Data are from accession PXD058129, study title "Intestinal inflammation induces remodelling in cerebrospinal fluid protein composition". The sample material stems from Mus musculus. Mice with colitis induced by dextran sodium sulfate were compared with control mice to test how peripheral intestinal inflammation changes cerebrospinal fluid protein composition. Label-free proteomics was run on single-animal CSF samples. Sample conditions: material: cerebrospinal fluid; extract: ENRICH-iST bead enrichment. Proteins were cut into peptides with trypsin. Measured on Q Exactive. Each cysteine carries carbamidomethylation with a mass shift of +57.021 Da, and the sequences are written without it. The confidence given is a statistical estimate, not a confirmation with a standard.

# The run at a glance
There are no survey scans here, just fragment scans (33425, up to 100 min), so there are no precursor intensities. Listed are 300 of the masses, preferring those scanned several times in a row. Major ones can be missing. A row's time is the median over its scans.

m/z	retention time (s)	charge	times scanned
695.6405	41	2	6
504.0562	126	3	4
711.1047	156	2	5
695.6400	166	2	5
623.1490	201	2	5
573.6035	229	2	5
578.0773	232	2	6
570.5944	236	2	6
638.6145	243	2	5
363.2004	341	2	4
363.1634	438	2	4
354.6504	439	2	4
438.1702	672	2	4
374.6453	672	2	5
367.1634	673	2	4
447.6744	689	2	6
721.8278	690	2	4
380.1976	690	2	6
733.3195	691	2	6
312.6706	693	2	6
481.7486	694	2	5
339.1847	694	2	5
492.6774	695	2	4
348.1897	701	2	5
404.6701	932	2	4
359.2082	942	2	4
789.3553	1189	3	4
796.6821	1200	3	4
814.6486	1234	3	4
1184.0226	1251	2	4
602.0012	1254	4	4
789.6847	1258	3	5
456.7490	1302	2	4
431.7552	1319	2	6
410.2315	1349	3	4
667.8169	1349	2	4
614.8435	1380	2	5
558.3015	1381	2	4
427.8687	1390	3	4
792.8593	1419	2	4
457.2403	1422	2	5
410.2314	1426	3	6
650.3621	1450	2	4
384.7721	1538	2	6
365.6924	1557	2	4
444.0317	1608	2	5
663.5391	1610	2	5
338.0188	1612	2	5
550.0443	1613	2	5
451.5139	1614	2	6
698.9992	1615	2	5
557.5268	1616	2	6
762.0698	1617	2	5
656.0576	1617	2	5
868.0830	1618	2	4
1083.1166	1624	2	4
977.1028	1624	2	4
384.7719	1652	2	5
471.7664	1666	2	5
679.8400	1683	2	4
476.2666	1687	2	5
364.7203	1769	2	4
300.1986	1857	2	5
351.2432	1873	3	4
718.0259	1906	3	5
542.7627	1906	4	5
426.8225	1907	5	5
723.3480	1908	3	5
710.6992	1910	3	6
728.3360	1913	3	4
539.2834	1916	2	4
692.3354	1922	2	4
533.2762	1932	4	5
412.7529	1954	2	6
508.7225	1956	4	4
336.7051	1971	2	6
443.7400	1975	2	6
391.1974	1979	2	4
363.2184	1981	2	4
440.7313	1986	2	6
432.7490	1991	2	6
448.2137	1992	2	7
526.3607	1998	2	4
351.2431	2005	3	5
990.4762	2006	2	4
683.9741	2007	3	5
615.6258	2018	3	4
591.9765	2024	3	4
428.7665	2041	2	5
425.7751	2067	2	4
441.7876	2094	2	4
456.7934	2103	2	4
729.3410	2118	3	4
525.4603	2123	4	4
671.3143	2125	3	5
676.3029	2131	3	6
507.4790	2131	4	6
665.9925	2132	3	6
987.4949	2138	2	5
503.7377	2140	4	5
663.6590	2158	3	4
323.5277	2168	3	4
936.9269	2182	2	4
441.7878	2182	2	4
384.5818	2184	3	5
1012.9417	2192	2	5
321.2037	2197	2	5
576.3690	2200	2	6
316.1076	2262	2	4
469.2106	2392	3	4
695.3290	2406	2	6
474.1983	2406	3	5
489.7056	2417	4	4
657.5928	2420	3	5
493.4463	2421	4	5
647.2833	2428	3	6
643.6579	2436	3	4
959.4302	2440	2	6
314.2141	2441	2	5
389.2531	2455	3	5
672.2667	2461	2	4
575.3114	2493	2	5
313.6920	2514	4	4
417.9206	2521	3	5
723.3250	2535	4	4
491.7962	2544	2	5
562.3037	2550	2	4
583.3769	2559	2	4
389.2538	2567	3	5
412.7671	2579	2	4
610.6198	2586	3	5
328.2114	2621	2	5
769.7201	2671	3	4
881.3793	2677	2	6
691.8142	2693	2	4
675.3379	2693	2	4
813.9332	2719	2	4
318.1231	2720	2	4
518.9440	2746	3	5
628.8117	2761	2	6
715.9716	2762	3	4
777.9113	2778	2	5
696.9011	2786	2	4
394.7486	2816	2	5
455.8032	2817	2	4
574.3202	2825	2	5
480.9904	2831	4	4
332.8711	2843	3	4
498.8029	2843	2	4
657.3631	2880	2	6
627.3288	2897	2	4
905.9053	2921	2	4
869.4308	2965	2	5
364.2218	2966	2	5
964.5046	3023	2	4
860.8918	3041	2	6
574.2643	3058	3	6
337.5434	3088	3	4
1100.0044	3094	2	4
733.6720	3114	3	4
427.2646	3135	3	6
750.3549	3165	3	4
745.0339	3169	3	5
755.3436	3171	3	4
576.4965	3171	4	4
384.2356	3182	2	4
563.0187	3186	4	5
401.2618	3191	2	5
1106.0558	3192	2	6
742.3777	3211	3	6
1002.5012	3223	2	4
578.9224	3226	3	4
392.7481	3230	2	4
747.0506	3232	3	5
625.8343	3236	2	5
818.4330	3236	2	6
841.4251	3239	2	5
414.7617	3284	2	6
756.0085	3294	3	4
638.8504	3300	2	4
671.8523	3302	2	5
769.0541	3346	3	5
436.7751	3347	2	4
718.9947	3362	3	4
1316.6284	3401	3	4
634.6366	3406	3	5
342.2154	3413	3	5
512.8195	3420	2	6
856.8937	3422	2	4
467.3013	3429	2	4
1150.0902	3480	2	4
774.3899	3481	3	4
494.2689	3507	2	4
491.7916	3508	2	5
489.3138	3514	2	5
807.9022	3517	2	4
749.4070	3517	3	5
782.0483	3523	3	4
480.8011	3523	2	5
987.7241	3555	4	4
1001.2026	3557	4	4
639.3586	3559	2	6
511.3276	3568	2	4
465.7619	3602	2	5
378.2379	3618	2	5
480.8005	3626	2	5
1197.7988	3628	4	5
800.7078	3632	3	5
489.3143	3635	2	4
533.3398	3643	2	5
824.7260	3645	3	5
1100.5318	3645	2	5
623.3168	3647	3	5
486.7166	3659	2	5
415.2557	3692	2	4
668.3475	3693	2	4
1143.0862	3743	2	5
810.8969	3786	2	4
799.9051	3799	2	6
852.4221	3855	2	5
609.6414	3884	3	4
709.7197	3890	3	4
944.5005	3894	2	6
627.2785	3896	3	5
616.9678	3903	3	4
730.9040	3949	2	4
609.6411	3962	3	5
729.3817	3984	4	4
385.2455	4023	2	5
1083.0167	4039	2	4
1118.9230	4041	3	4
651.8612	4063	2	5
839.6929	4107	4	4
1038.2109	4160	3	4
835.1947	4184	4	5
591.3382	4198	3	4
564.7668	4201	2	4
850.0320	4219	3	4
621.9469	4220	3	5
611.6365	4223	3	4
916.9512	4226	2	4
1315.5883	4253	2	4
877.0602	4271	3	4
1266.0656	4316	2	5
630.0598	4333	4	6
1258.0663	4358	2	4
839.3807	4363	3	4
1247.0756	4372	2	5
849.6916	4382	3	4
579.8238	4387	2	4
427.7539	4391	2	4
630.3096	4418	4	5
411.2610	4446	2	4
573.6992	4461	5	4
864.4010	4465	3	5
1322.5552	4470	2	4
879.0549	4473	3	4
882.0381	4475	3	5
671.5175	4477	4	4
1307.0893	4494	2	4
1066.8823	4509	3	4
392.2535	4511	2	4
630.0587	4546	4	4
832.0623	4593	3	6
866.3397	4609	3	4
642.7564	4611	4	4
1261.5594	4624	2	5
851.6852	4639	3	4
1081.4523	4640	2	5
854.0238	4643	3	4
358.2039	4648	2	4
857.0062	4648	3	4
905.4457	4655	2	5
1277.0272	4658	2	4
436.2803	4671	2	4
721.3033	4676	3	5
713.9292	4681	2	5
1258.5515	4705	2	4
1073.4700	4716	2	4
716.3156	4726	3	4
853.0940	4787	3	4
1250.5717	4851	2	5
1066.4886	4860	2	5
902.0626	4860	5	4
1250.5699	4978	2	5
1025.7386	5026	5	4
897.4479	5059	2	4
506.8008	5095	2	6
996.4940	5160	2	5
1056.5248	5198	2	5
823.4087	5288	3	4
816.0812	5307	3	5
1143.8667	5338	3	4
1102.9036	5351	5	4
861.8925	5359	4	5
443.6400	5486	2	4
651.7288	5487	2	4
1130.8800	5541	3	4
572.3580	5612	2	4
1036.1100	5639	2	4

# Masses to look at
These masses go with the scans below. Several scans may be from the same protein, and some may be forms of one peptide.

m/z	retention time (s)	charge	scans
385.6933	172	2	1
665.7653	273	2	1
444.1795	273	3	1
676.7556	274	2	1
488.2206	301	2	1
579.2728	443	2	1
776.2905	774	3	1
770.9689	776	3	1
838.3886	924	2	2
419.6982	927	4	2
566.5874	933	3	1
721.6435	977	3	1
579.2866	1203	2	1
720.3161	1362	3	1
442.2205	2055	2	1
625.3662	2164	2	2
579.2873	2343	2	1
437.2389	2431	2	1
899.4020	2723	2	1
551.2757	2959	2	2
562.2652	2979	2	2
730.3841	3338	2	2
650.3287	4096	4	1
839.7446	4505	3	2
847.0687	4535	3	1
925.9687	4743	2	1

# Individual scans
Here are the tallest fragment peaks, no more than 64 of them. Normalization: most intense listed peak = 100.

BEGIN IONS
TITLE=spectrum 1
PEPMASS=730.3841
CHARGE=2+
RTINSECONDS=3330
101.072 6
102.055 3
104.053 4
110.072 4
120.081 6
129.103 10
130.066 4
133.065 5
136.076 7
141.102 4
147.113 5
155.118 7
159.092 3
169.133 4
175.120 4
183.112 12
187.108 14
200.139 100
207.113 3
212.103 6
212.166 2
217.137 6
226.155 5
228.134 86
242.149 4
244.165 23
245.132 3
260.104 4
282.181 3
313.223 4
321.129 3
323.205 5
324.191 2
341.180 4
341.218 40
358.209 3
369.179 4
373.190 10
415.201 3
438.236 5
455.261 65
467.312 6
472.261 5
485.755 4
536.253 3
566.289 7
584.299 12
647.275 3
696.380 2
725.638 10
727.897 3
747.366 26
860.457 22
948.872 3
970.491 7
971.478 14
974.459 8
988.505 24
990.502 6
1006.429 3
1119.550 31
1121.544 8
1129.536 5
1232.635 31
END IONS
First choice: NILMQLYEPNPK
Match confidence: near certain, 99%
Other candidates: n/a
Annotated peaks:
* 147.113 = y1
* 244.165 = y2
* 358.209 = y3
* 455.261 = y4
* 584.299 = y5
* 747.366 = y6
* 860.457 = y7
* 988.505 = y8
* 1119.550 = y9
* 1232.635 = y10
* 228.134 = b2
* 341.218 = b3
* 472.261 = b4
* 129.103 = y1-H2O
* 226.155 = y2-H2O
* 341.180 = y3-NH3
* 438.236 = y4-NH3
* 566.289 = y5-H2O
* 970.491 = y8-H2O
* 971.478 = y8-NH3
* 485.755 = y8-H2O++
* 323.205 = b3-H2O
* 324.191 = b3-NH3
* 696.380 = b6-NH3
* 200.139 = a2
* 313.223 = a3
* 212.103 = internal PN
* 217.137 = internal LM-CO
* 242.149 = internal QL
* 245.132 = internal LM
* 260.104 = internal MQ
* 373.190 = internal LMQ
* 536.253 = internal MQLY
* 101.072 = imm Q
* 102.055 = imm E
* 104.053 = imm M
* 136.076 = imm Y

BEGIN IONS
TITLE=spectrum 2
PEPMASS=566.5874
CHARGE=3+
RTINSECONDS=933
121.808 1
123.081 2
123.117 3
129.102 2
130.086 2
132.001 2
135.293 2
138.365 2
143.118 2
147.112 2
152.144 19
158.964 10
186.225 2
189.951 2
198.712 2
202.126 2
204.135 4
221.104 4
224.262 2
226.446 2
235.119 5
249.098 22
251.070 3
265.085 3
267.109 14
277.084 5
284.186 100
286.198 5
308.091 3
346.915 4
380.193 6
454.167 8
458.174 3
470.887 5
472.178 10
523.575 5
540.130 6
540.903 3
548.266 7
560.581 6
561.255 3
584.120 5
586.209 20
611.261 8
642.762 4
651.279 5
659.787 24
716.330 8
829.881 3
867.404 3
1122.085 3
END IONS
First choice: EHIPHTEQQDQEGK and a sodium ion in place of a proton (+21.982 Da), position not fixed by the fragments
Match confidence: toss-up, 40%
Other candidates: n/a
Annotated peaks:
* 147.112 = y1
* 204.135 = y2
* 611.261 = y10++
* 659.787 = y11++
* 716.330 = y12++
* 523.575 = y13+++
* 267.109 = b2
* 380.193 = b3
* 129.102 = y1-H2O
* 130.086 = y1-NH3
* 651.279 = y11-NH3++
* 249.098 = b2-H2O
* 560.581 = prec-H2O+++

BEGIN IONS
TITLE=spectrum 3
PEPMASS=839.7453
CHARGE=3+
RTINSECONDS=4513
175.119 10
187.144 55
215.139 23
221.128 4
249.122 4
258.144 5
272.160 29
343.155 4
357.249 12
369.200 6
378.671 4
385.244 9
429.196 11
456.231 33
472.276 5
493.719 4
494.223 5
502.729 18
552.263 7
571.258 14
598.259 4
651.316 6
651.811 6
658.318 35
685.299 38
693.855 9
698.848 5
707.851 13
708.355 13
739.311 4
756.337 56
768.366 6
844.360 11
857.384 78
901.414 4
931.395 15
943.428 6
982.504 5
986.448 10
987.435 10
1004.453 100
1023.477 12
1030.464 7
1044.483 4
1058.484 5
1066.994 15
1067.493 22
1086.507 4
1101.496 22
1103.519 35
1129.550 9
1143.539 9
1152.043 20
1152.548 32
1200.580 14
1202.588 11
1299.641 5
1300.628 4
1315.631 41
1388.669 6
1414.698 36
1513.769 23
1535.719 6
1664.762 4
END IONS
First choice: TLGISPFHEFADVVFTANDSGHR
Match confidence: near certain, 99%
Other candidates: n/a
Annotated peaks:
* 175.119 = y1
* 369.200 = y3
* 456.231 = y4
* 571.258 = y5
* 685.299 = y6
* 343.155 = y6++
* 756.337 = y7
* 378.671 = y7++
* 857.384 = y8
* 429.196 = y8++
* 1004.453 = y9
* 502.729 = y9++
* 1103.519 = y10
* 552.263 = y10++
* 1202.588 = y11
* 1535.719 = y14
* 768.366 = y14++
* 1664.762 = y15
* 901.414 = y16++
* 1023.477 = y18++
* 1066.994 = y19++
* 1152.043 = y21++
* 215.139 = b2
* 272.160 = b3
* 385.244 = b4
* 472.276 = b5
* 982.504 = b9
* 1315.631 = b12
* 658.318 = b12++
* 1414.698 = b13
* 707.851 = b13++
* 1513.769 = b14
* 739.311 = y7-NH3
* 986.448 = y9-H2O
* 987.435 = y9-NH3
* 493.719 = y9-H2O++
* 1058.484 = y19-NH3++
* 1143.539 = y21-NH3++
* 698.848 = b13-H2O++
* 187.144 = a2
* 357.249 = a4
* 221.128 = internal FT-CO
* 249.122 = internal FT
* 258.144 = internal GIS
* 494.223 = y9-H2O++ 13C
* 708.355 = b13++ 13C
* 1067.493 = y19++ 13C
* 1152.548 = y21++ 13C

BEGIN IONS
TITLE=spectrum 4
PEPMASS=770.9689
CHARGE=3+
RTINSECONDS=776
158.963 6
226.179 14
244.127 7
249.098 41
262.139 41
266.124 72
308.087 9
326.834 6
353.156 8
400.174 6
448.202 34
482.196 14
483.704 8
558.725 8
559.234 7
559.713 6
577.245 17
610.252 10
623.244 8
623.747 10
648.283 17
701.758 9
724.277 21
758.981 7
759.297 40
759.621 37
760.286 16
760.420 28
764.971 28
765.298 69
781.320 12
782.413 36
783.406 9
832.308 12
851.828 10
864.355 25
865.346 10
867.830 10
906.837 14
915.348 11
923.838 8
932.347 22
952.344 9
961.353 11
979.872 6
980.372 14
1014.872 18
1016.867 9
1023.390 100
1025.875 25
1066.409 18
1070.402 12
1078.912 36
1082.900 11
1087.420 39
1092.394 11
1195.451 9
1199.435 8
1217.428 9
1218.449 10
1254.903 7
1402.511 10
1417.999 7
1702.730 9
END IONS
First choice: HQSEQGNQGQESDSEAEGEDK plus a sodium ion in place of a proton (+21.982 Da), site not determined
Match confidence: very likely, 90%
Other candidates: n/a
Annotated peaks:
* 262.139 = y2
* 448.202 = y4
* 577.245 = y5
* 648.283 = y6
* 864.355 = y8
* 1066.409 = y10
* 1217.428 = y11
* 1402.511 = y13
* 701.758 = y13++
* 915.348 = y17++
* 979.872 = y18++
* 1023.390 = y19++
* 1087.420 = y20++
* 266.124 = b2
* 353.156 = b3
* 482.196 = b4
* 610.252 = b5
* 781.320 = b7
* 483.704 = b9++
* 623.244 = b11++
* 724.277 = b13++
* 832.308 = b15++
* 867.830 = b16++
* 932.347 = b17++
* 1082.900 = b20++
* 244.127 = y2-H2O
* 559.234 = y5-H2O
* 1199.435 = y11-H2O
* 906.837 = y17-NH3++
* 1014.872 = y19-NH3++
* 1078.912 = y20-NH3++
* 249.098 = b2-NH3
* 923.838 = b17-NH3++
* 952.344 = b18-NH3++
* 1016.867 = b19-NH3++
* 764.971 = prec-H2O+++
* 765.298 = prec-NH3+++
* 623.747 = b11++ 13C
* 980.372 = y18++ 13C

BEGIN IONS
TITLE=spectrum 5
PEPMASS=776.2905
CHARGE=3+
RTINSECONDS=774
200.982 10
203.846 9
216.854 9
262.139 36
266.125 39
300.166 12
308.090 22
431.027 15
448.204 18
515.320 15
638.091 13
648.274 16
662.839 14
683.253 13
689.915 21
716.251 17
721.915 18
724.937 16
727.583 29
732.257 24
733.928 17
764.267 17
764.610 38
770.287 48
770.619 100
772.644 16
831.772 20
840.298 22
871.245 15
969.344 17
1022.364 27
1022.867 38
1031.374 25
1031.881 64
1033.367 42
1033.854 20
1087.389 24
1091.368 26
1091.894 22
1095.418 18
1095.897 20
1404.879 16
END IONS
First choice: HQSEQGNQGQESDSEAEGEDK + a calcium ion in place of two protons (+37.947 Da) (site open)
Match confidence: toss-up, 40%
Other candidates: n/a
Annotated peaks:
* 262.139 = y2
* 448.204 = y4
* 1031.374 = y19++
* 266.125 = b2
* 732.257 = b13++
* 840.298 = b15++
* 1033.367 = b19++
* 1022.364 = y19-H2O++
* 1022.867 = y19-NH3++
* 770.287 = prec-H2O+++
* 770.619 = prec-NH3+++

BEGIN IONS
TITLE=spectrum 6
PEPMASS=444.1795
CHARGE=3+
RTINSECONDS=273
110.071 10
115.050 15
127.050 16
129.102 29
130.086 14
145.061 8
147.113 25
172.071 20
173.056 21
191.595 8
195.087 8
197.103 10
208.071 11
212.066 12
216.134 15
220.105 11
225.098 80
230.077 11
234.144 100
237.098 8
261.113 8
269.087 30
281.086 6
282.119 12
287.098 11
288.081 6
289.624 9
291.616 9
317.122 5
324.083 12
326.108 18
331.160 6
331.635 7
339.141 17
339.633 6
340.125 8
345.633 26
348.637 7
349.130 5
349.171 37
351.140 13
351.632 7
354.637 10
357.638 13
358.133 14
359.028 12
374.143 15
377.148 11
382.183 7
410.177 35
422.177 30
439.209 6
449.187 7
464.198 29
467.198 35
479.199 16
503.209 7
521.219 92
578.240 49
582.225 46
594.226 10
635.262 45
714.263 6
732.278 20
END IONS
First choice: SHGGAGDNGGGDDSK
Match confidence: near certain, 99%
Other candidates: n/a
Annotated peaks:
* 147.113 = y1
* 234.144 = y2
* 349.171 = y3
* 464.198 = y4
* 521.219 = y5
* 261.113 = y5++
* 578.240 = y6
* 289.624 = y6++
* 635.262 = y7
* 225.098 = b2
* 282.119 = b3
* 339.141 = b4
* 410.177 = b5
* 467.198 = b6
* 582.225 = b7
* 291.616 = b7++
* 348.637 = b8++
* 377.148 = b9++
* 129.102 = y1-H2O
* 130.086 = y1-NH3
* 216.134 = y2-H2O
* 331.160 = y3-H2O
* 503.209 = y5-H2O
* 732.278 = y8-NH3
* 449.187 = b6-H2O
* 339.633 = b8-H2O++
* 340.125 = b8-NH3++
* 197.103 = a2
* 382.183 = a5
* 115.050 = internal GG
* 145.061 = internal GD-CO
* 172.071 = internal NG
* 173.056 = internal GD
* 195.087 = internal HG
* 230.077 = internal DN
* 287.098 = internal GDN
* 288.081 = internal GDD
* 358.133 = internal AGDN
* 110.071 = imm H

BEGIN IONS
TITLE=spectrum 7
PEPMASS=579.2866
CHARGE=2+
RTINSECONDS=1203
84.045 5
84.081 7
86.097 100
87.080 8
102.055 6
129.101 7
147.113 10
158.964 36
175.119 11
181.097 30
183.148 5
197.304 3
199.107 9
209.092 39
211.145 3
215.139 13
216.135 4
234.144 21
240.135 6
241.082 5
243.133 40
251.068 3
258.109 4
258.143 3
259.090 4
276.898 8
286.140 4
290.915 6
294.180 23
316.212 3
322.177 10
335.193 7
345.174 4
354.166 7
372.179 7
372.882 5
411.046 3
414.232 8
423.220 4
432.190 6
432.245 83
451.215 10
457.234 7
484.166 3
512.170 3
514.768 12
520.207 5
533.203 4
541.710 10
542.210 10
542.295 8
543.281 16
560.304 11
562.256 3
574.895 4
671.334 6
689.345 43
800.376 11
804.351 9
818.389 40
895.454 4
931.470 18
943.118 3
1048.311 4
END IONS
First choice: EPLEEQPTSK
Match confidence: near certain, 99%
Other candidates: n/a
Annotated peaks:
* 147.113 = y1
* 234.144 = y2
* 335.193 = y3
* 432.245 = y4
* 560.304 = y5
* 689.345 = y6
* 345.174 = y6++
* 818.389 = y7
* 931.470 = y8
* 514.768 = y9++
* 129.101 = y1-H2O
* 216.135 = y2-H2O
* 414.232 = y4-H2O
* 542.295 = y5-H2O
* 543.281 = y5-NH3
* 671.334 = y6-H2O
* 800.376 = y7-H2O
* 457.234 = y8-H2O++
* 209.092 = b2-H2O
* 322.177 = b3-H2O
* 451.215 = b4-H2O
* 102.055 = a1
* 199.107 = a2
* 183.148 = internal PL-CO
* 211.145 = internal PL
* 215.139 = internal LE-CO
* 241.082 = internal EE-H2O
* 243.133 = internal LE
* 258.109 = internal EQ
* 259.090 = internal EE
* 286.140 = internal PTS
* 354.166 = internal LEE-H2O
* 372.179 = internal LEE
* 84.045 = imm E-H2O
* 84.081 = imm K-NH3
* 86.097 = imm L/I

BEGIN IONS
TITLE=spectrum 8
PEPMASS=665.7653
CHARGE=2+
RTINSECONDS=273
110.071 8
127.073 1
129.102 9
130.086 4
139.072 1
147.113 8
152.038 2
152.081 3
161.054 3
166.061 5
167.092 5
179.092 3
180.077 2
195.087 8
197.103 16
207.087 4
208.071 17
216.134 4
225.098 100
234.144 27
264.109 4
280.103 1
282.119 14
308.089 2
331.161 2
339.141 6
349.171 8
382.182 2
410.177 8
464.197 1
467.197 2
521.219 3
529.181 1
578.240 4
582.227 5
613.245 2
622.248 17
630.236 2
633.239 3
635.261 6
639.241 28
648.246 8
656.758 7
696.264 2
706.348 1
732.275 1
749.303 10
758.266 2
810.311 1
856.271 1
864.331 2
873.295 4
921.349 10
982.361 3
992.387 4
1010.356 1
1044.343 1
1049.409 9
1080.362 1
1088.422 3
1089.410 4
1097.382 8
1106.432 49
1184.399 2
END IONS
The same neutral mass as scan 6, in a different charge state and at about the same time. Recurring here: scan 6's b7, y1, y2, y3, y4, y5, y6 and y7.
First choice: SHGGAGDNGGGDDSK
Match confidence: near certain, 99%
Other candidates: n/a
Annotated peaks:
* 147.113 = y1
* 234.144 = y2
* 349.171 = y3
* 464.197 = y4
* 521.219 = y5
* 578.240 = y6
* 635.261 = y7
* 749.303 = y8
* 864.331 = y9
* 921.349 = y10
* 992.387 = y11
* 1049.409 = y12
* 1106.432 = y13
* 622.248 = y14++
* 225.098 = b2
* 282.119 = b3
* 339.141 = b4
* 410.177 = b5
* 467.197 = b6
* 582.227 = b7
* 696.264 = b8
* 810.311 = b10
* 982.361 = b12
* 1097.382 = b13
* 129.102 = y1-H2O
* 130.086 = y1-NH3
* 216.134 = y2-H2O
* 331.161 = y3-H2O
* 732.275 = y8-NH3
* 1088.422 = y13-H2O
* 1089.410 = y13-NH3
* 613.245 = y14-H2O++
* 207.087 = b2-H2O
* 264.109 = b3-H2O
* 1080.362 = b13-NH3
* 197.103 = a2
* 382.182 = a5
* 656.758 = prec-H2O++
* 167.092 = internal HG-CO
* 195.087 = internal HG
* 110.071 = imm H

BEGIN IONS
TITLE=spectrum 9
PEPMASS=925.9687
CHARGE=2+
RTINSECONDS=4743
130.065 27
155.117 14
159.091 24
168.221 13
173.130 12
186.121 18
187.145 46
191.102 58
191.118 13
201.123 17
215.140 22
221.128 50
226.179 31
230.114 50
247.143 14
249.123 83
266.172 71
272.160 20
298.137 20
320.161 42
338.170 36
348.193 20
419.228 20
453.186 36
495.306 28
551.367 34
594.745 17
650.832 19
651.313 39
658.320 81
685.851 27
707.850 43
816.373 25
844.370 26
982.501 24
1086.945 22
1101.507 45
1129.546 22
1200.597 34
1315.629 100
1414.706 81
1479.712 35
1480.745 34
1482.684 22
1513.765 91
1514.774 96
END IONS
Against scan 3, the neutral mass is about 666.29 Da lighter. The peaks in common include scan 3's b2, b3, b9, b12, b12++, b13, b13++ and b14. Shifted by that mass: scan 3's y9 to 338.170 (y3 here).
First choice: TLGISPFHEFADVVFTA
Match confidence: near certain, 99%
Other candidates: n/a
Annotated peaks:
* 191.102 = y2
* 338.170 = y3
* 215.140 = b2
* 272.160 = b3
* 982.501 = b9
* 1200.597 = b11
* 1315.629 = b12
* 658.320 = b12++
* 1414.706 = b13
* 707.850 = b13++
* 1513.765 = b14
* 320.161 = y3-H2O
* 419.228 = y4-H2O
* 187.145 = a2
* 201.123 = internal IS
* 221.128 = internal FT-CO
* 247.143 = internal VF
* 249.123 = internal FT
* 348.193 = internal VFT
* 1514.774 = b14 13C

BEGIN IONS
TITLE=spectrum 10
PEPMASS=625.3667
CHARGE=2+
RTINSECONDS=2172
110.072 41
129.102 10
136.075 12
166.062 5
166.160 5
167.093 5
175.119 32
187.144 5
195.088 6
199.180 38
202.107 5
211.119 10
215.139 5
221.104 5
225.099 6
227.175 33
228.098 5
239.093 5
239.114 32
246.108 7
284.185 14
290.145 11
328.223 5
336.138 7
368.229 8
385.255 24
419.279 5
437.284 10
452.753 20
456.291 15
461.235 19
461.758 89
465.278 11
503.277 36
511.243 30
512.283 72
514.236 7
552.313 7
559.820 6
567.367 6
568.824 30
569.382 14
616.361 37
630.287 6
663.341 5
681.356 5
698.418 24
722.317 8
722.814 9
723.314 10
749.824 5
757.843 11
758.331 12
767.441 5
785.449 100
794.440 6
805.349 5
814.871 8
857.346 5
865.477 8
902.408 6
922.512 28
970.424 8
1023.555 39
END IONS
First choice: ILTHSELAPLR
Match confidence: near certain, 99%
Other candidates: n/a
Annotated peaks:
* 175.119 = y1
* 385.255 = y3
* 456.291 = y4
* 698.418 = y6
* 785.449 = y7
* 922.512 = y8
* 461.758 = y8++
* 1023.555 = y9
* 512.283 = y9++
* 568.824 = y10++
* 227.175 = b2
* 328.223 = b3
* 465.278 = b4
* 552.313 = b5
* 681.356 = b6
* 794.440 = b7
* 865.477 = b8
* 368.229 = y3-NH3
* 767.441 = y7-H2O
* 452.753 = y8-H2O++
* 503.277 = y9-H2O++
* 559.820 = y10-H2O++
* 663.341 = b6-H2O
* 199.180 = a2
* 437.284 = a4
* 616.361 = prec-H2O++
* 187.144 = internal LT-CO
* 211.119 = internal TH-CO
* 215.139 = internal LT
* 221.104 = internal TH-H2O
* 225.099 = internal HS
* 239.114 = internal TH
* 110.072 = imm H

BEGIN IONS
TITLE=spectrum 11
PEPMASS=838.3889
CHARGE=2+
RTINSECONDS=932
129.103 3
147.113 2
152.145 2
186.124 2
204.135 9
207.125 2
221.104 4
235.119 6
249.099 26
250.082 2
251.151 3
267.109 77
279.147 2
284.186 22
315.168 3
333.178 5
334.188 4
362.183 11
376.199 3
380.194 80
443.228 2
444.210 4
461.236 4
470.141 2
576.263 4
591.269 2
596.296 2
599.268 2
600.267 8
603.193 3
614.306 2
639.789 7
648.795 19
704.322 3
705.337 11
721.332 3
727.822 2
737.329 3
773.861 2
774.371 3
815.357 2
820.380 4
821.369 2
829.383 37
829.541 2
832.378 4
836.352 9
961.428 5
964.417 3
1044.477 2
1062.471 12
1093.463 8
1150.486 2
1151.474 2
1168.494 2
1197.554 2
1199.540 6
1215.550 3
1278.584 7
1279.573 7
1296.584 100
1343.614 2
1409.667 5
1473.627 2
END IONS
First choice: EHIPHTEQQDQEGK
Match confidence: near certain, 99%
Other candidates: n/a
Annotated peaks:
* 147.113 = y1
* 204.135 = y2
* 333.178 = y3
* 461.236 = y4
* 576.263 = y5
* 704.322 = y6
* 832.378 = y7
* 961.428 = y8
* 1062.471 = y9
* 1199.540 = y10
* 600.267 = y10++
* 1296.584 = y11
* 648.795 = y11++
* 1409.667 = y12
* 705.337 = y12++
* 773.861 = y13++
* 267.109 = b2
* 380.194 = b3
* 614.306 = b5
* 1215.550 = b10
* 129.103 = y1-H2O
* 186.124 = y2-H2O
* 315.168 = y3-H2O
* 443.228 = y4-H2O
* 444.210 = y4-NH3
* 815.357 = y7-NH3
* 591.269 = y10-H2O++
* 1278.584 = y11-H2O
* 639.789 = y11-H2O++
* 249.099 = b2-H2O
* 362.183 = b3-H2O
* 596.296 = b5-H2O
* 599.268 = b10-H2O++
* 727.822 = b12-H2O++
* 829.383 = prec-H2O++
* 207.125 = internal PH-CO
* 235.119 = internal PH
* 251.151 = internal HI
* 721.332 = internal PHTEQQ

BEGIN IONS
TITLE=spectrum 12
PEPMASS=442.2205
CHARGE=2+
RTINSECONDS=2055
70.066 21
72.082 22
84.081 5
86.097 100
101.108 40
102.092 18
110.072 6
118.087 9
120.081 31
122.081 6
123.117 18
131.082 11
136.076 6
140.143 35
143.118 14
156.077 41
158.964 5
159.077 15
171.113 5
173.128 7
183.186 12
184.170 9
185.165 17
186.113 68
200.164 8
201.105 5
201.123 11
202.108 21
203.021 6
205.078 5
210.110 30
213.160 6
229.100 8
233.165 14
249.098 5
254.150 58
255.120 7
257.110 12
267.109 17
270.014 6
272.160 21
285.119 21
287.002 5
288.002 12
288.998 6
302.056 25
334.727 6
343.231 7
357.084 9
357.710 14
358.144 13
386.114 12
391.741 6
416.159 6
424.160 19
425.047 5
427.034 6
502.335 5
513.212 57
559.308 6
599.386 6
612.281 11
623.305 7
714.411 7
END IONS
First choice: ASLVPMEH
Match confidence: near certain, 99%
Other candidates: n/a
Annotated peaks:
* 156.077 = y1
* 285.119 = y2
* 416.159 = y3
* 513.212 = y4
* 257.110 = y4++
* 612.281 = y5
* 159.077 = b2
* 272.160 = b3
* 267.109 = y2-H2O
* 254.150 = b3-H2O
* 131.082 = a2
* 173.128 = internal SL-CO
* 185.165 = internal LV-CO
* 201.105 = internal PM-CO
* 201.123 = internal SL
* 213.160 = internal LV
* 229.100 = internal PM
* 358.144 = internal PME
* 70.066 = imm P
* 72.082 = imm V
* 86.097 = imm L/I
* 110.072 = imm H

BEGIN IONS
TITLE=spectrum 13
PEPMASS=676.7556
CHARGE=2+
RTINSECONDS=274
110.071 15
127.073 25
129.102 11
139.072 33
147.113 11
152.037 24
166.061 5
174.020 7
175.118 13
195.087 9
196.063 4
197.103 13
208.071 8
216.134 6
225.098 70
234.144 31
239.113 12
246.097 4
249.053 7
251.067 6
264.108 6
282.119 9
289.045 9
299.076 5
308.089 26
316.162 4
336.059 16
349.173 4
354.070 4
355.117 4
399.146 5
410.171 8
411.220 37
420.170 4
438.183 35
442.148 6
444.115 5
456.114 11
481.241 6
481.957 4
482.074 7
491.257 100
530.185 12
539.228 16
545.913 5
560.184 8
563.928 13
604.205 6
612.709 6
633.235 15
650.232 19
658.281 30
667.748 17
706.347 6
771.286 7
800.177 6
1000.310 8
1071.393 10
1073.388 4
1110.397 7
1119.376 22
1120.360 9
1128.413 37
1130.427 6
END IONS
Relative to scan 6, the neutral mass is about 21.98 Da heavier. The peaks in common include scan 6's b2, b3, y1, y2 and y3.
First choice: SHGGAGDNGGGDDSK with a sodium ion in place of a proton (+21.982 Da) (unlocalised)
Match confidence: very likely, 90%
Other candidates: n/a
Annotated peaks:
* 147.113 = y1
* 234.144 = y2
* 349.173 = y3
* 771.286 = y8
* 1071.393 = y12
* 1128.413 = y13
* 633.235 = y14++
* 225.098 = b2
* 282.119 = b3
* 1119.376 = b13
* 560.184 = b13++
* 129.102 = y1-H2O
* 216.134 = y2-H2O
* 1110.397 = y13-H2O
* 264.108 = b3-H2O
* 197.103 = a2
* 667.748 = prec-H2O++
* 110.071 = imm H

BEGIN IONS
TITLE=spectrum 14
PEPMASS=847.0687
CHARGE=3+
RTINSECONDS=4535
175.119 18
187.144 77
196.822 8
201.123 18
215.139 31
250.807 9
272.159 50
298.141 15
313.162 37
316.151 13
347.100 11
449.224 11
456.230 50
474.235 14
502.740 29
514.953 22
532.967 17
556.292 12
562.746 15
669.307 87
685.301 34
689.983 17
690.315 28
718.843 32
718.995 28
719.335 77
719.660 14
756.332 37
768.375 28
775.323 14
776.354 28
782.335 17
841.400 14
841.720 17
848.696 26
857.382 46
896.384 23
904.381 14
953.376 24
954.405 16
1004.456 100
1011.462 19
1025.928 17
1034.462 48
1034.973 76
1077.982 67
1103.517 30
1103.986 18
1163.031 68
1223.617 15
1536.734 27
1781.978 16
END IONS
Compared with scan 3, this peptide measures about 21.97 Da heavier. Shared peaks include that scan's b3, y1, y4, y6, y7, y8, y9 and y10. Moved by the same mass, divided by the ion's charge: that scan's b12++ to 669.307, b13++ to 718.843, y18++ to 1034.462, y19++ to 1077.982, y21++ to 1163.031.
First choice: TLGISPFHEFADVVFTANDSGHR with a sodium ion in place of a proton (+21.982 Da); the site is not settled
Match confidence: very likely, 90%
Other candidates: n/a
Annotated peaks:
* 175.119 = y1
* 456.230 = y4
* 685.301 = y6
* 756.332 = y7
* 857.382 = y8
* 1004.456 = y9
* 1103.517 = y10
* 1034.462 = y18++
* 1077.982 = y19++
* 1163.031 = y21++
* 215.139 = b2
* 272.159 = b3
* 502.740 = b9++
* 669.307 = b12++
* 718.843 = b13++
* 768.375 = b14++
* 187.144 = a2
* 841.400 = prec-NH3+++
* 201.123 = internal IS
* 1034.973 = y18++ 13C

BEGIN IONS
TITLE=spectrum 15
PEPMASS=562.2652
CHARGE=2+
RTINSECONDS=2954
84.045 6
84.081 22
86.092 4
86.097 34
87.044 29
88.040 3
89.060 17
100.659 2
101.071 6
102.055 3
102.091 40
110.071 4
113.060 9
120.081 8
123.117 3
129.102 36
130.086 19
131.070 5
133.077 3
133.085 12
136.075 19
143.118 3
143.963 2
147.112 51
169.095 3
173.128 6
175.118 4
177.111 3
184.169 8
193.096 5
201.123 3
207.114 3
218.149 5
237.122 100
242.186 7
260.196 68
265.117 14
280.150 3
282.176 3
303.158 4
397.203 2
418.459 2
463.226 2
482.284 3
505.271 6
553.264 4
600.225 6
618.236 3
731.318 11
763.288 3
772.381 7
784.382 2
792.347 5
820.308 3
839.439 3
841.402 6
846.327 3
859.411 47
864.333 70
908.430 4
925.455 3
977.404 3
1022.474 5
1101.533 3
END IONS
First choice: TYSFEVDLK and a sodium ion in place of a proton (+21.982 Da), position not fixed by the fragments
Match confidence: very likely, 90%
Other candidates: n/a
Annotated peaks:
* 147.112 = y1
* 260.196 = y2
* 397.203 = y3
* 772.381 = y6
* 859.411 = y7
* 1022.474 = y8
* 265.117 = b2
* 864.333 = b7
* 129.102 = y1-H2O
* 130.086 = y1-NH3
* 242.186 = y2-H2O
* 841.402 = y7-H2O
* 846.327 = b7-H2O
* 237.122 = a2
* 553.264 = prec-H2O++
* 84.045 = imm E-H2O
* 84.081 = imm K-NH3
* 86.097 = imm L/I
* 102.055 = imm E
* 120.081 = imm F
* 136.075 = imm Y

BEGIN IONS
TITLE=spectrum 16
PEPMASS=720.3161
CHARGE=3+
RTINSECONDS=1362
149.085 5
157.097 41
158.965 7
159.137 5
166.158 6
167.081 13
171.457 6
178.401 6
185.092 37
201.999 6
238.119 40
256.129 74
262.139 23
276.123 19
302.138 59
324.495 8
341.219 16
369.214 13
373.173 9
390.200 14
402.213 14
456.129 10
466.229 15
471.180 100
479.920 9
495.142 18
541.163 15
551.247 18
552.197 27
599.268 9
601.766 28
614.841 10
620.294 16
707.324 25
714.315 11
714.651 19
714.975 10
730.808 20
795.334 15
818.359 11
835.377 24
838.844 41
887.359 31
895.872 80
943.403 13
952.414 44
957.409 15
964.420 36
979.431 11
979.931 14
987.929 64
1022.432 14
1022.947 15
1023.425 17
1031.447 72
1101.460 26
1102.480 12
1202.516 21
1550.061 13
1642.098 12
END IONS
First choice: PSALNSEEETHEQSTEQDK
Match confidence: near certain, 99%
Other candidates: n/a
Annotated peaks:
* 262.139 = y2
* 390.200 = y3
* 620.294 = y5
* 707.324 = y6
* 835.377 = y7
* 964.420 = y8
* 1101.460 = y9
* 551.247 = y9++
* 1202.516 = y10
* 601.766 = y10++
* 730.808 = y12++
* 795.334 = y13++
* 838.844 = y14++
* 895.872 = y15++
* 952.414 = y16++
* 987.929 = y17++
* 1031.447 = y18++
* 185.092 = b2
* 256.129 = b3
* 369.214 = b4
* 957.409 = b9
* 373.173 = y3-NH3
* 302.138 = y5-NH3++
* 818.359 = y7-NH3
* 887.359 = y15-NH3++
* 943.403 = y16-H2O++
* 979.431 = y17-NH3++
* 1022.432 = y18-H2O++
* 1022.947 = y18-NH3++
* 167.081 = b2-H2O
* 238.119 = b3-H2O
* 466.229 = b5-NH3
* 157.097 = a2
* 341.219 = a4
* 714.315 = prec-H2O+++
* 714.651 = prec-NH3+++
* 979.931 = y17-NH3++ 13C

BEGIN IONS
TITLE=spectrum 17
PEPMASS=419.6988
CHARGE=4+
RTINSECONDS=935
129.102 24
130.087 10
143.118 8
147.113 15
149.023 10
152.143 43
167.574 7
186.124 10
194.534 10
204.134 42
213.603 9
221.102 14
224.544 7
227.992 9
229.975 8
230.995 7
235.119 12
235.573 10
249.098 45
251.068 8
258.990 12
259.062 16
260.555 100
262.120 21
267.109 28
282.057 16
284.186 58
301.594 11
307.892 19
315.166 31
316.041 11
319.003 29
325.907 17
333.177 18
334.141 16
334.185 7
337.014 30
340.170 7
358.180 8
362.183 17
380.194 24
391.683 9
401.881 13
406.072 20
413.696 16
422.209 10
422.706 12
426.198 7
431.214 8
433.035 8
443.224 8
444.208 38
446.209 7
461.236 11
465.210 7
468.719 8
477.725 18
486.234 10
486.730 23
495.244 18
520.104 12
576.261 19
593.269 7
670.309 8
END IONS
The same neutral mass as scan 11, in a different charge state and at about the same time. Shared peaks include that scan's b2, b3, y1, y2, y3, y4 and y5.
First choice: EHIPHTEQQDQEGK
Match confidence: near certain, 99%
Other candidates: n/a
Annotated peaks:
* 147.113 = y1
* 204.134 = y2
* 333.177 = y3
* 461.236 = y4
* 576.261 = y5
* 267.109 = b2
* 380.194 = b3
* 358.180 = b6++
* 422.706 = b7++
* 486.730 = b8++
* 129.102 = y1-H2O
* 130.087 = y1-NH3
* 186.124 = y2-H2O
* 315.166 = y3-H2O
* 443.224 = y4-H2O
* 444.208 = y4-NH3
* 249.098 = b2-H2O
* 362.183 = b3-H2O
* 413.696 = b7-H2O++
* 477.725 = b8-H2O++
* 465.210 = internal PHTE
* 593.269 = internal PHTEQ

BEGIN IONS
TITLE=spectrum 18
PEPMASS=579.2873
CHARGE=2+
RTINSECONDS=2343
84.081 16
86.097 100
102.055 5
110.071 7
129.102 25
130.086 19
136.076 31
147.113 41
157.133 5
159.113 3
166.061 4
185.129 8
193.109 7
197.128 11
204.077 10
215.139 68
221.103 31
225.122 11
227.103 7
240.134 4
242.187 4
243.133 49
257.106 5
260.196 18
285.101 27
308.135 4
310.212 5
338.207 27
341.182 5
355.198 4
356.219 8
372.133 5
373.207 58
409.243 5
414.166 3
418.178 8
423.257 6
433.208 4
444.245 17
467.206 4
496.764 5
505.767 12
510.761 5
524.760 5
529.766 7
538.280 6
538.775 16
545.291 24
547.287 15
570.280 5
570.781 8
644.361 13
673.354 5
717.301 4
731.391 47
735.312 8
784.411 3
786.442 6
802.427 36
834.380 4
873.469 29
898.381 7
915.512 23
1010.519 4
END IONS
First choice: M[Oxidation]HSLSYYLK
Match confidence: near certain, 99%
Other candidates: n/a
Annotated peaks:
* 147.113 = y1
* 260.196 = y2
* 423.257 = y3
* 673.354 = y5
* 786.442 = y6
* 873.469 = y7
* 505.767 = y8++
* 285.101 = b2
* 372.133 = b3
* 735.312 = b6
* 898.381 = b7
* 129.102 = y1-H2O
* 130.086 = y1-NH3
* 242.187 = y2-H2O
* 496.764 = y8-H2O++
* 221.103 = b2-CH4SO
* 308.135 = b3-CH4SO
* 467.206 = b4-H2O
* 717.301 = b6-H2O
* 834.380 = b7-CH4SO
* 257.106 = a2
* 547.287 = prec-CH4SO++
* 570.280 = prec-H2O++
* 414.166 = internal SYY
* 84.081 = imm K-NH3
* 86.097 = imm L/I
* 110.071 = imm H
* 136.076 = imm Y
Apparently also in the isolation window: ELLASVTAPEK, charge 2, m/z 579.32; its peaks: b2 243.133, b3 356.219, y3 373.207, y4 444.245, y5 545.291, y6 644.361, y7 731.391, y8 802.427, y9 915.512

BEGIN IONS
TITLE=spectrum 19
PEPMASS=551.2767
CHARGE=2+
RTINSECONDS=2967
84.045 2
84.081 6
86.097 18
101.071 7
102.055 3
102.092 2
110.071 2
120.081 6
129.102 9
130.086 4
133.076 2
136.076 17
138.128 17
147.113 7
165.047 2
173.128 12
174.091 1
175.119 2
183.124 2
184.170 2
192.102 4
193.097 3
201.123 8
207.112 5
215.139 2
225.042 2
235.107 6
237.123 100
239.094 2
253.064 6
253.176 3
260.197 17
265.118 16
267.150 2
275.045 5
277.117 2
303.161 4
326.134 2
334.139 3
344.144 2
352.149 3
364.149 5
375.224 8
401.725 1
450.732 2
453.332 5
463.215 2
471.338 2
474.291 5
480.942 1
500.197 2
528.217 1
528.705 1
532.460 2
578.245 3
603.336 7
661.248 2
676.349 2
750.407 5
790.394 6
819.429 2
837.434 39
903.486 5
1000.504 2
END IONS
Relative to scan 15, the neutral mass is about 21.98 Da lighter. The peaks in common include that scan's b2, y1 and y2. Moved by the same mass: that scan's y3 to 375.224, y6 to 750.407, y7 to 837.434, y8 to 1000.504.
First choice: TYSFEVDLK
Match confidence: near certain, 99%
Other candidates: n/a
Annotated peaks:
* 147.113 = y1
* 260.197 = y2
* 375.224 = y3
* 474.291 = y4
* 603.336 = y5
* 750.407 = y6
* 837.434 = y7
* 1000.504 = y8
* 265.118 = b2
* 352.149 = b3
* 129.102 = y1-H2O
* 130.086 = y1-NH3
* 819.429 = y7-H2O
* 334.139 = b3-H2O
* 237.123 = a2
* 207.112 = internal SF-CO
* 235.107 = internal SF
* 277.117 = internal FE
* 326.134 = internal EVD-H2O
* 344.144 = internal EVD
* 364.149 = internal SFE
* 463.215 = internal SFEV
* 84.045 = imm E-H2O
* 84.081 = imm K-NH3
* 86.097 = imm L/I
* 102.055 = imm E
* 120.081 = imm F
* 136.076 = imm Y

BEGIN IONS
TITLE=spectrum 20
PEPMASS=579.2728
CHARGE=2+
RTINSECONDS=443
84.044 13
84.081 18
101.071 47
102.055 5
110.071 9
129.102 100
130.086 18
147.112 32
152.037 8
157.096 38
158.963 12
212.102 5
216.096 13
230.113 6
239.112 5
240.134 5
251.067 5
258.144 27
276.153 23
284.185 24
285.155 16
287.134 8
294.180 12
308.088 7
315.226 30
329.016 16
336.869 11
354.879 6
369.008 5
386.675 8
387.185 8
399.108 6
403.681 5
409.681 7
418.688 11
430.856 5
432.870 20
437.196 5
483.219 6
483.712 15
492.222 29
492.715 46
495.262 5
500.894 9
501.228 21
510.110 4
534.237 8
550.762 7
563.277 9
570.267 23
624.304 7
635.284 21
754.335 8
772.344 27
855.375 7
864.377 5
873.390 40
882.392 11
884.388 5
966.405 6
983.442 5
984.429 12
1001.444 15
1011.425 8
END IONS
First choice: GVQTHTEEEK
Match confidence: near certain, 99%
Other candidates: n/a
Annotated peaks:
* 147.112 = y1
* 276.153 = y2
* 534.237 = y4
* 635.284 = y5
* 772.344 = y6
* 386.675 = y6++
* 873.390 = y7
* 437.196 = y7++
* 1001.444 = y8
* 501.228 = y8++
* 550.762 = y9++
* 157.096 = b2
* 285.155 = b3
* 624.304 = b6
* 882.392 = b8
* 1011.425 = b9
* 130.086 = y1-NH3
* 258.144 = y2-H2O
* 387.185 = y3-H2O
* 754.335 = y6-H2O
* 855.375 = y7-H2O
* 983.442 = y8-H2O
* 984.429 = y8-NH3
* 492.222 = y8-H2O++
* 492.715 = y8-NH3++
* 864.377 = b8-H2O
* 129.102 = a2
* 570.267 = prec-H2O++
* 212.102 = internal QT-H2O
* 230.113 = internal QT
* 239.112 = internal TH
* 84.044 = imm E-H2O
* 84.081 = imm K-NH3
* 101.071 = imm Q
* 102.055 = imm E
* 110.071 = imm H

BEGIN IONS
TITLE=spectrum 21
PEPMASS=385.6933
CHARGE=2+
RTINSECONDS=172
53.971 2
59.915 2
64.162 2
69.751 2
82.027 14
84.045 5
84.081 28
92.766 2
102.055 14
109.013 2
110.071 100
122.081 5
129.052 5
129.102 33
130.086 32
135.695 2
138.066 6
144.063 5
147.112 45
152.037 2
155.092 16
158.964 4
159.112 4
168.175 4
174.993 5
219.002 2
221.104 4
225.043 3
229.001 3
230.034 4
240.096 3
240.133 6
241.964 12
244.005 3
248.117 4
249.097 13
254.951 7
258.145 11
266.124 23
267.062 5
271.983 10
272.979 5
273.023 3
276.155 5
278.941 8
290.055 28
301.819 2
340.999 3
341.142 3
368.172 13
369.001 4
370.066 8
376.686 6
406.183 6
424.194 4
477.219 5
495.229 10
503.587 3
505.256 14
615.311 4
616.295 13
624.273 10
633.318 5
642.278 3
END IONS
First choice: HQGTAEK
Match confidence: near certain, 99%
Other candidates: n/a
Annotated peaks:
* 147.112 = y1
* 276.155 = y2
* 505.256 = y5
* 633.318 = y6
* 266.124 = b2
* 424.194 = b4
* 495.229 = b5
* 248.117 = b5++
* 624.273 = b6
* 129.102 = y1-H2O
* 130.086 = y1-NH3
* 258.145 = y2-H2O
* 615.311 = y6-H2O
* 616.295 = y6-NH3
* 249.097 = b2-NH3
* 406.183 = b4-H2O
* 477.219 = b5-H2O
* 376.686 = prec-H2O++
* 84.045 = imm E-H2O
* 84.081 = imm K-NH3
* 102.055 = imm E
* 110.071 = imm H

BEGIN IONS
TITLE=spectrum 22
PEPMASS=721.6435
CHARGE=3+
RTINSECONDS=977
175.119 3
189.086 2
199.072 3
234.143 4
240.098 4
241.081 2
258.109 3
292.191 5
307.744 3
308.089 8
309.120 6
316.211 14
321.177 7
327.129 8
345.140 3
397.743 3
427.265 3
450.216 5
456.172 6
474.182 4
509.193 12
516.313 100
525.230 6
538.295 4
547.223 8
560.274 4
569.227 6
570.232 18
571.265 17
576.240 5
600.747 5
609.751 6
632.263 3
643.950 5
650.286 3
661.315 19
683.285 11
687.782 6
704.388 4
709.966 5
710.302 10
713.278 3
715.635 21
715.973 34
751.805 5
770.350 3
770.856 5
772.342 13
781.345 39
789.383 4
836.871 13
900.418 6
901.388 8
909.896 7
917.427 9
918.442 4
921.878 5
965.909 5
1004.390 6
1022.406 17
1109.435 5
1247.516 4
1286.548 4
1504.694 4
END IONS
First choice: ESQEQPVSDSHQQPNESSK with a sodium ion in place of a proton (+21.982 Da); the site is not settled
Match confidence: very likely, 90%
Other candidates: n/a
Annotated peaks:
* 234.143 = y2
* 321.177 = y3
* 450.216 = y4
* 661.315 = y6
* 917.427 = y8
* 571.265 = y10++
* 683.285 = y12++
* 781.345 = y14++
* 909.896 = y16++
* 345.140 = b3
* 474.182 = b4
* 1022.406 = b9
* 1109.435 = b10
* 687.782 = b12++
* 751.805 = b13++
* 921.878 = b16++
* 772.342 = y7-NH3
* 901.388 = y16-NH3++
* 199.072 = b2-H2O
* 327.129 = b3-H2O
* 456.172 = b4-H2O
* 1004.390 = b9-H2O
* 189.086 = a2
* 715.635 = prec-H2O+++
* 715.973 = prec-NH3+++
* 240.098 = internal QE-H2O
* 258.109 = internal QE

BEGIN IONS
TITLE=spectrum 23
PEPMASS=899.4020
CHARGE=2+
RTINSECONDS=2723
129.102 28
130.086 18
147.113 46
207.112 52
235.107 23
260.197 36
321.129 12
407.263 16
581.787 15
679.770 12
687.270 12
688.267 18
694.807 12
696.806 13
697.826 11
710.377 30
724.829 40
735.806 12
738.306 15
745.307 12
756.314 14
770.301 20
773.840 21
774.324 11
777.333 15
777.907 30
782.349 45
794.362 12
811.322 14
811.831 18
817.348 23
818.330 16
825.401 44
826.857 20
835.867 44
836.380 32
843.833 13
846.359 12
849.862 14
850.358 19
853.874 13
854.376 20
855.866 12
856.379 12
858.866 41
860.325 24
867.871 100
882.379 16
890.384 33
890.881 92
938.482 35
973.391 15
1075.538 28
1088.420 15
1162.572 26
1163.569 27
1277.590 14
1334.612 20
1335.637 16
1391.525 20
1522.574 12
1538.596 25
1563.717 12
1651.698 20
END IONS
First choice: SFDNGDSHLDSSEFLK
Match confidence: near certain, 99%
Other candidates: n/a
Annotated peaks:
* 147.113 = y1
* 260.197 = y2
* 407.263 = y3
* 710.377 = y6
* 825.401 = y7
* 938.482 = y8
* 1075.538 = y9
* 1162.572 = y10
* 581.787 = y10++
* 1277.590 = y11
* 1334.612 = y12
* 724.829 = y13++
* 1563.717 = y14
* 782.349 = y14++
* 235.107 = b2
* 860.325 = b8
* 973.391 = b9
* 1088.420 = b10
* 1391.525 = b13
* 1538.596 = b14
* 1651.698 = b15
* 129.102 = y1-H2O
* 130.086 = y1-NH3
* 773.840 = y14-NH3++
* 687.270 = b13-H2O++
* 817.348 = b15-H2O++
* 207.112 = a2
* 890.384 = prec-H2O++
* 890.881 = prec-NH3++
* 1163.569 = y10 13C

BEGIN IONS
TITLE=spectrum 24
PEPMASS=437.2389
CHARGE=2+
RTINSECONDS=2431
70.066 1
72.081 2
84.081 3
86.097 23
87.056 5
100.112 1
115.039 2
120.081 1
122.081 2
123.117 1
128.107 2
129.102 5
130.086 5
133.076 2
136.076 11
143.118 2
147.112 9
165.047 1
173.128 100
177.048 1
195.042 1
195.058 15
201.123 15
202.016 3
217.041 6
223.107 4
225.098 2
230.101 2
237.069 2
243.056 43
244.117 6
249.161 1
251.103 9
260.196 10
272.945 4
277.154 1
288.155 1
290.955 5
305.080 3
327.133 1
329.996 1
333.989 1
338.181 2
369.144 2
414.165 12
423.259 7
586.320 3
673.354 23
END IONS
Compared with scan 18, this peptide measures about 284.10 Da lighter. Shared peaks include scan 18's y1, y2, y3 and y5.
First choice: SLSYYLK
Match confidence: near certain, 98%
Other candidates: n/a
Annotated peaks:
* 147.112 = y1
* 260.196 = y2
* 423.259 = y3
* 586.320 = y4
* 673.354 = y5
* 201.123 = b2
* 288.155 = b3
* 129.102 = y1-H2O
* 130.086 = y1-NH3
* 173.128 = a2
* 223.107 = internal SY-CO
* 249.161 = internal YL-CO
* 251.103 = internal SY
* 277.154 = internal YL
* 327.133 = internal YY
* 414.165 = internal SYY
* 84.081 = imm K-NH3
* 86.097 = imm L/I
* 136.076 = imm Y

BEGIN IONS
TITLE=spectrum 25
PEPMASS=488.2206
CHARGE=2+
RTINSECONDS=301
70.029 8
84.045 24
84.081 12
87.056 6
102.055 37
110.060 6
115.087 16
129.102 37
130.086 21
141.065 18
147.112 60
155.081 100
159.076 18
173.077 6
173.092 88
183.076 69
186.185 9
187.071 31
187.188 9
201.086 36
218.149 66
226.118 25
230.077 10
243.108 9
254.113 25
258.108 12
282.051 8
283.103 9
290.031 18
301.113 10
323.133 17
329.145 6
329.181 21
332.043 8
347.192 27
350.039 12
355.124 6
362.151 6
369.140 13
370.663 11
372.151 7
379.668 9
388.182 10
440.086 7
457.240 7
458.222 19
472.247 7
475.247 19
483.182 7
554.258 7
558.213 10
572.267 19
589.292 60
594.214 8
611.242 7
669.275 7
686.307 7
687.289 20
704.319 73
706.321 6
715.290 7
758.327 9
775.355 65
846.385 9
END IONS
First choice: EAADNQEAK
Match confidence: near certain, 99%
Other candidates: n/a
Annotated peaks:
* 147.112 = y1
* 218.149 = y2
* 347.192 = y3
* 475.247 = y4
* 589.292 = y5
* 704.319 = y6
* 775.355 = y7
* 388.182 = y7++
* 846.385 = y8
* 201.086 = b2
* 129.102 = y1-H2O
* 130.086 = y1-NH3
* 329.181 = y3-H2O
* 457.240 = y4-H2O
* 458.222 = y4-NH3
* 572.267 = y5-NH3
* 686.307 = y6-H2O
* 687.289 = y6-NH3
* 758.327 = y7-NH3
* 379.668 = y7-NH3++
* 183.076 = b2-H2O
* 254.113 = b3-H2O
* 369.140 = b4-H2O
* 483.182 = b5-H2O
* 611.242 = b6-H2O
* 102.055 = a1
* 173.092 = a2
* 159.076 = internal AD-CO
* 187.071 = internal AD
* 230.077 = internal DN
* 243.108 = internal NQ
* 258.108 = internal QE
* 301.113 = internal ADN
* 329.145 = internal QEA
* 372.151 = internal NQE
* 84.045 = imm E-H2O
* 84.081 = imm K-NH3
* 87.056 = imm N

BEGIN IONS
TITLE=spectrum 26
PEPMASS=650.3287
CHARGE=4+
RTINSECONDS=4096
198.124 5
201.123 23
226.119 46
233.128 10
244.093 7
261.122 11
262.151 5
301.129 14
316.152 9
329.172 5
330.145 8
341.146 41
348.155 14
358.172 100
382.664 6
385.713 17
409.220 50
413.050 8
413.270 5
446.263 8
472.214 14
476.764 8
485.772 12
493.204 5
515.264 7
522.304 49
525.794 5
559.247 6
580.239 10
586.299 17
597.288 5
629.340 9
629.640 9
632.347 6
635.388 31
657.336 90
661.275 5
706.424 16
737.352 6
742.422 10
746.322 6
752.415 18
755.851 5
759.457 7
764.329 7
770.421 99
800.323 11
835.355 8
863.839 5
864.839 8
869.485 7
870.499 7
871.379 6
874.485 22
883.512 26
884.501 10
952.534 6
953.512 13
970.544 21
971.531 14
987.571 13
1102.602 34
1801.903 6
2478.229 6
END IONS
First choice: HYTIAALLSPYSYSTTAVVSNPQN at M+1
Match confidence: very likely, 90%
Other candidates: n/a
Annotated peaks:
* 261.122 = y2
* 358.172 = y3
* 472.214 = y4
* 559.247 = y5
* 301.129 = b2
* 515.264 = b4
* 586.299 = b5
* 657.336 = b6
* 329.172 = b6++
* 770.421 = b7
* 385.713 = b7++
* 883.512 = b8
* 970.544 = b9
* 485.772 = b9++
* 244.093 = y2-NH3
* 341.146 = y3-NH3
* 752.415 = b7-H2O
* 952.534 = b9-H2O
* 476.764 = b9-H2O++
* 629.340 = a6
* 742.422 = a7
* 198.124 = internal PQ-CO
* 201.123 = internal LS
* 226.119 = internal PQ
* 330.145 = internal SPY-H2O
* 348.155 = internal SPY

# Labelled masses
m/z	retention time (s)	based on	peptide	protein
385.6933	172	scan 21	HQGTAEK	Fstl1
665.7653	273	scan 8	SHGGAGDNGGGDDSK	Sparcl1
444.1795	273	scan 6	SHGGAGDNGGGDDSK	Sparcl1
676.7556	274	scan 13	SHGGAGDNGGGDDSK + a sodium ion in place of a proton (+21.982 Da) (site open)	Sparcl1
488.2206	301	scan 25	EAADNQEAK	Sparcl1
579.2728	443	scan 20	GVQTHTEEEK	Fstl1
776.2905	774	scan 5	HQSEQGNQGQESDSEAEGEDK and a calcium ion in place of two protons (+37.947 Da), position not fixed by the fragments (only a guess)	Sparcl1, if the peptide is right
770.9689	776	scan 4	HQSEQGNQGQESDSEAEGEDK and a sodium ion in place of a proton (+21.982 Da), position not fixed by the fragments	Sparcl1
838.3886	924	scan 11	EHIPHTEQQDQEGK	Sparcl1
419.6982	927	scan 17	EHIPHTEQQDQEGK	Sparcl1
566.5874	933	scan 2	EHIPHTEQQDQEGK + a sodium ion in place of a proton (+21.982 Da) (site open) (only a guess)	Sparcl1, if the peptide is right
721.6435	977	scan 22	ESQEQPVSDSHQQPNESSK, carrying a sodium ion in place of a proton (+21.982 Da) at an undetermined site	Sparcl1
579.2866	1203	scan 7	EPLEEQPTSK	Sparcl1
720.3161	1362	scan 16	PSALNSEEETHEQSTEQDK	Sparcl1
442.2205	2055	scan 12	ASLVPMEH	Sparcl1
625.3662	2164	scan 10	ILTHSELAPLR	Sparcl1
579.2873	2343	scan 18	M[Oxidation]HSLSYYLK	Sparcl1
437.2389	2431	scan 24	SLSYYLK	Sparcl1
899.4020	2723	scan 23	SFDNGDSHLDSSEFLK	Fstl1
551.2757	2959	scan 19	TYSFEVDLK	Sparcl1
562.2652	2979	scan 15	TYSFEVDLK + a sodium ion in place of a proton (+21.982 Da) (site open)	Sparcl1
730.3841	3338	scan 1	NILMQLYEPNPK	Sparcl1
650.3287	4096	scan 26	HYTIAALLSPYSYSTTAVVSNPQN at M+1	Ttr
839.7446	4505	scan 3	TLGISPFHEFADVVFTANDSGHR	Ttr
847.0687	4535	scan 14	TLGISPFHEFADVVFTANDSGHR and a sodium ion in place of a proton (+21.982 Da), position not fixed by the fragments	Ttr
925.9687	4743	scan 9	TLGISPFHEFADVVFTA	Ttr

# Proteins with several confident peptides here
- Scans 1, 4, 6, 7, 8, 10, 11, 12, 13, 15, 16, 17, 18, 19, 22, 24 and 25: 13 peptides of SPARC-like protein 1 (Sparcl1, P70663). These scans cover residues 65-92, 154-172, 223-232, 259-279, 285-298, 328-342, 362-370, 387-395, 519-530 and 593-611 of its 650 residues. Scans 2 and 5 may belong here too.
- Scans 3, 9, 14 and 26: 3 peptides of Transthyretin (Ttr, P07309). These scans cover residues 101-147 of its 147 residues.
- Scans 20, 21 and 23: 3 peptides of Follistatin-related protein 1 (Fstl1, Q62356). These scans cover residues 153-168, 272-281 and 291-297 of its 306 residues.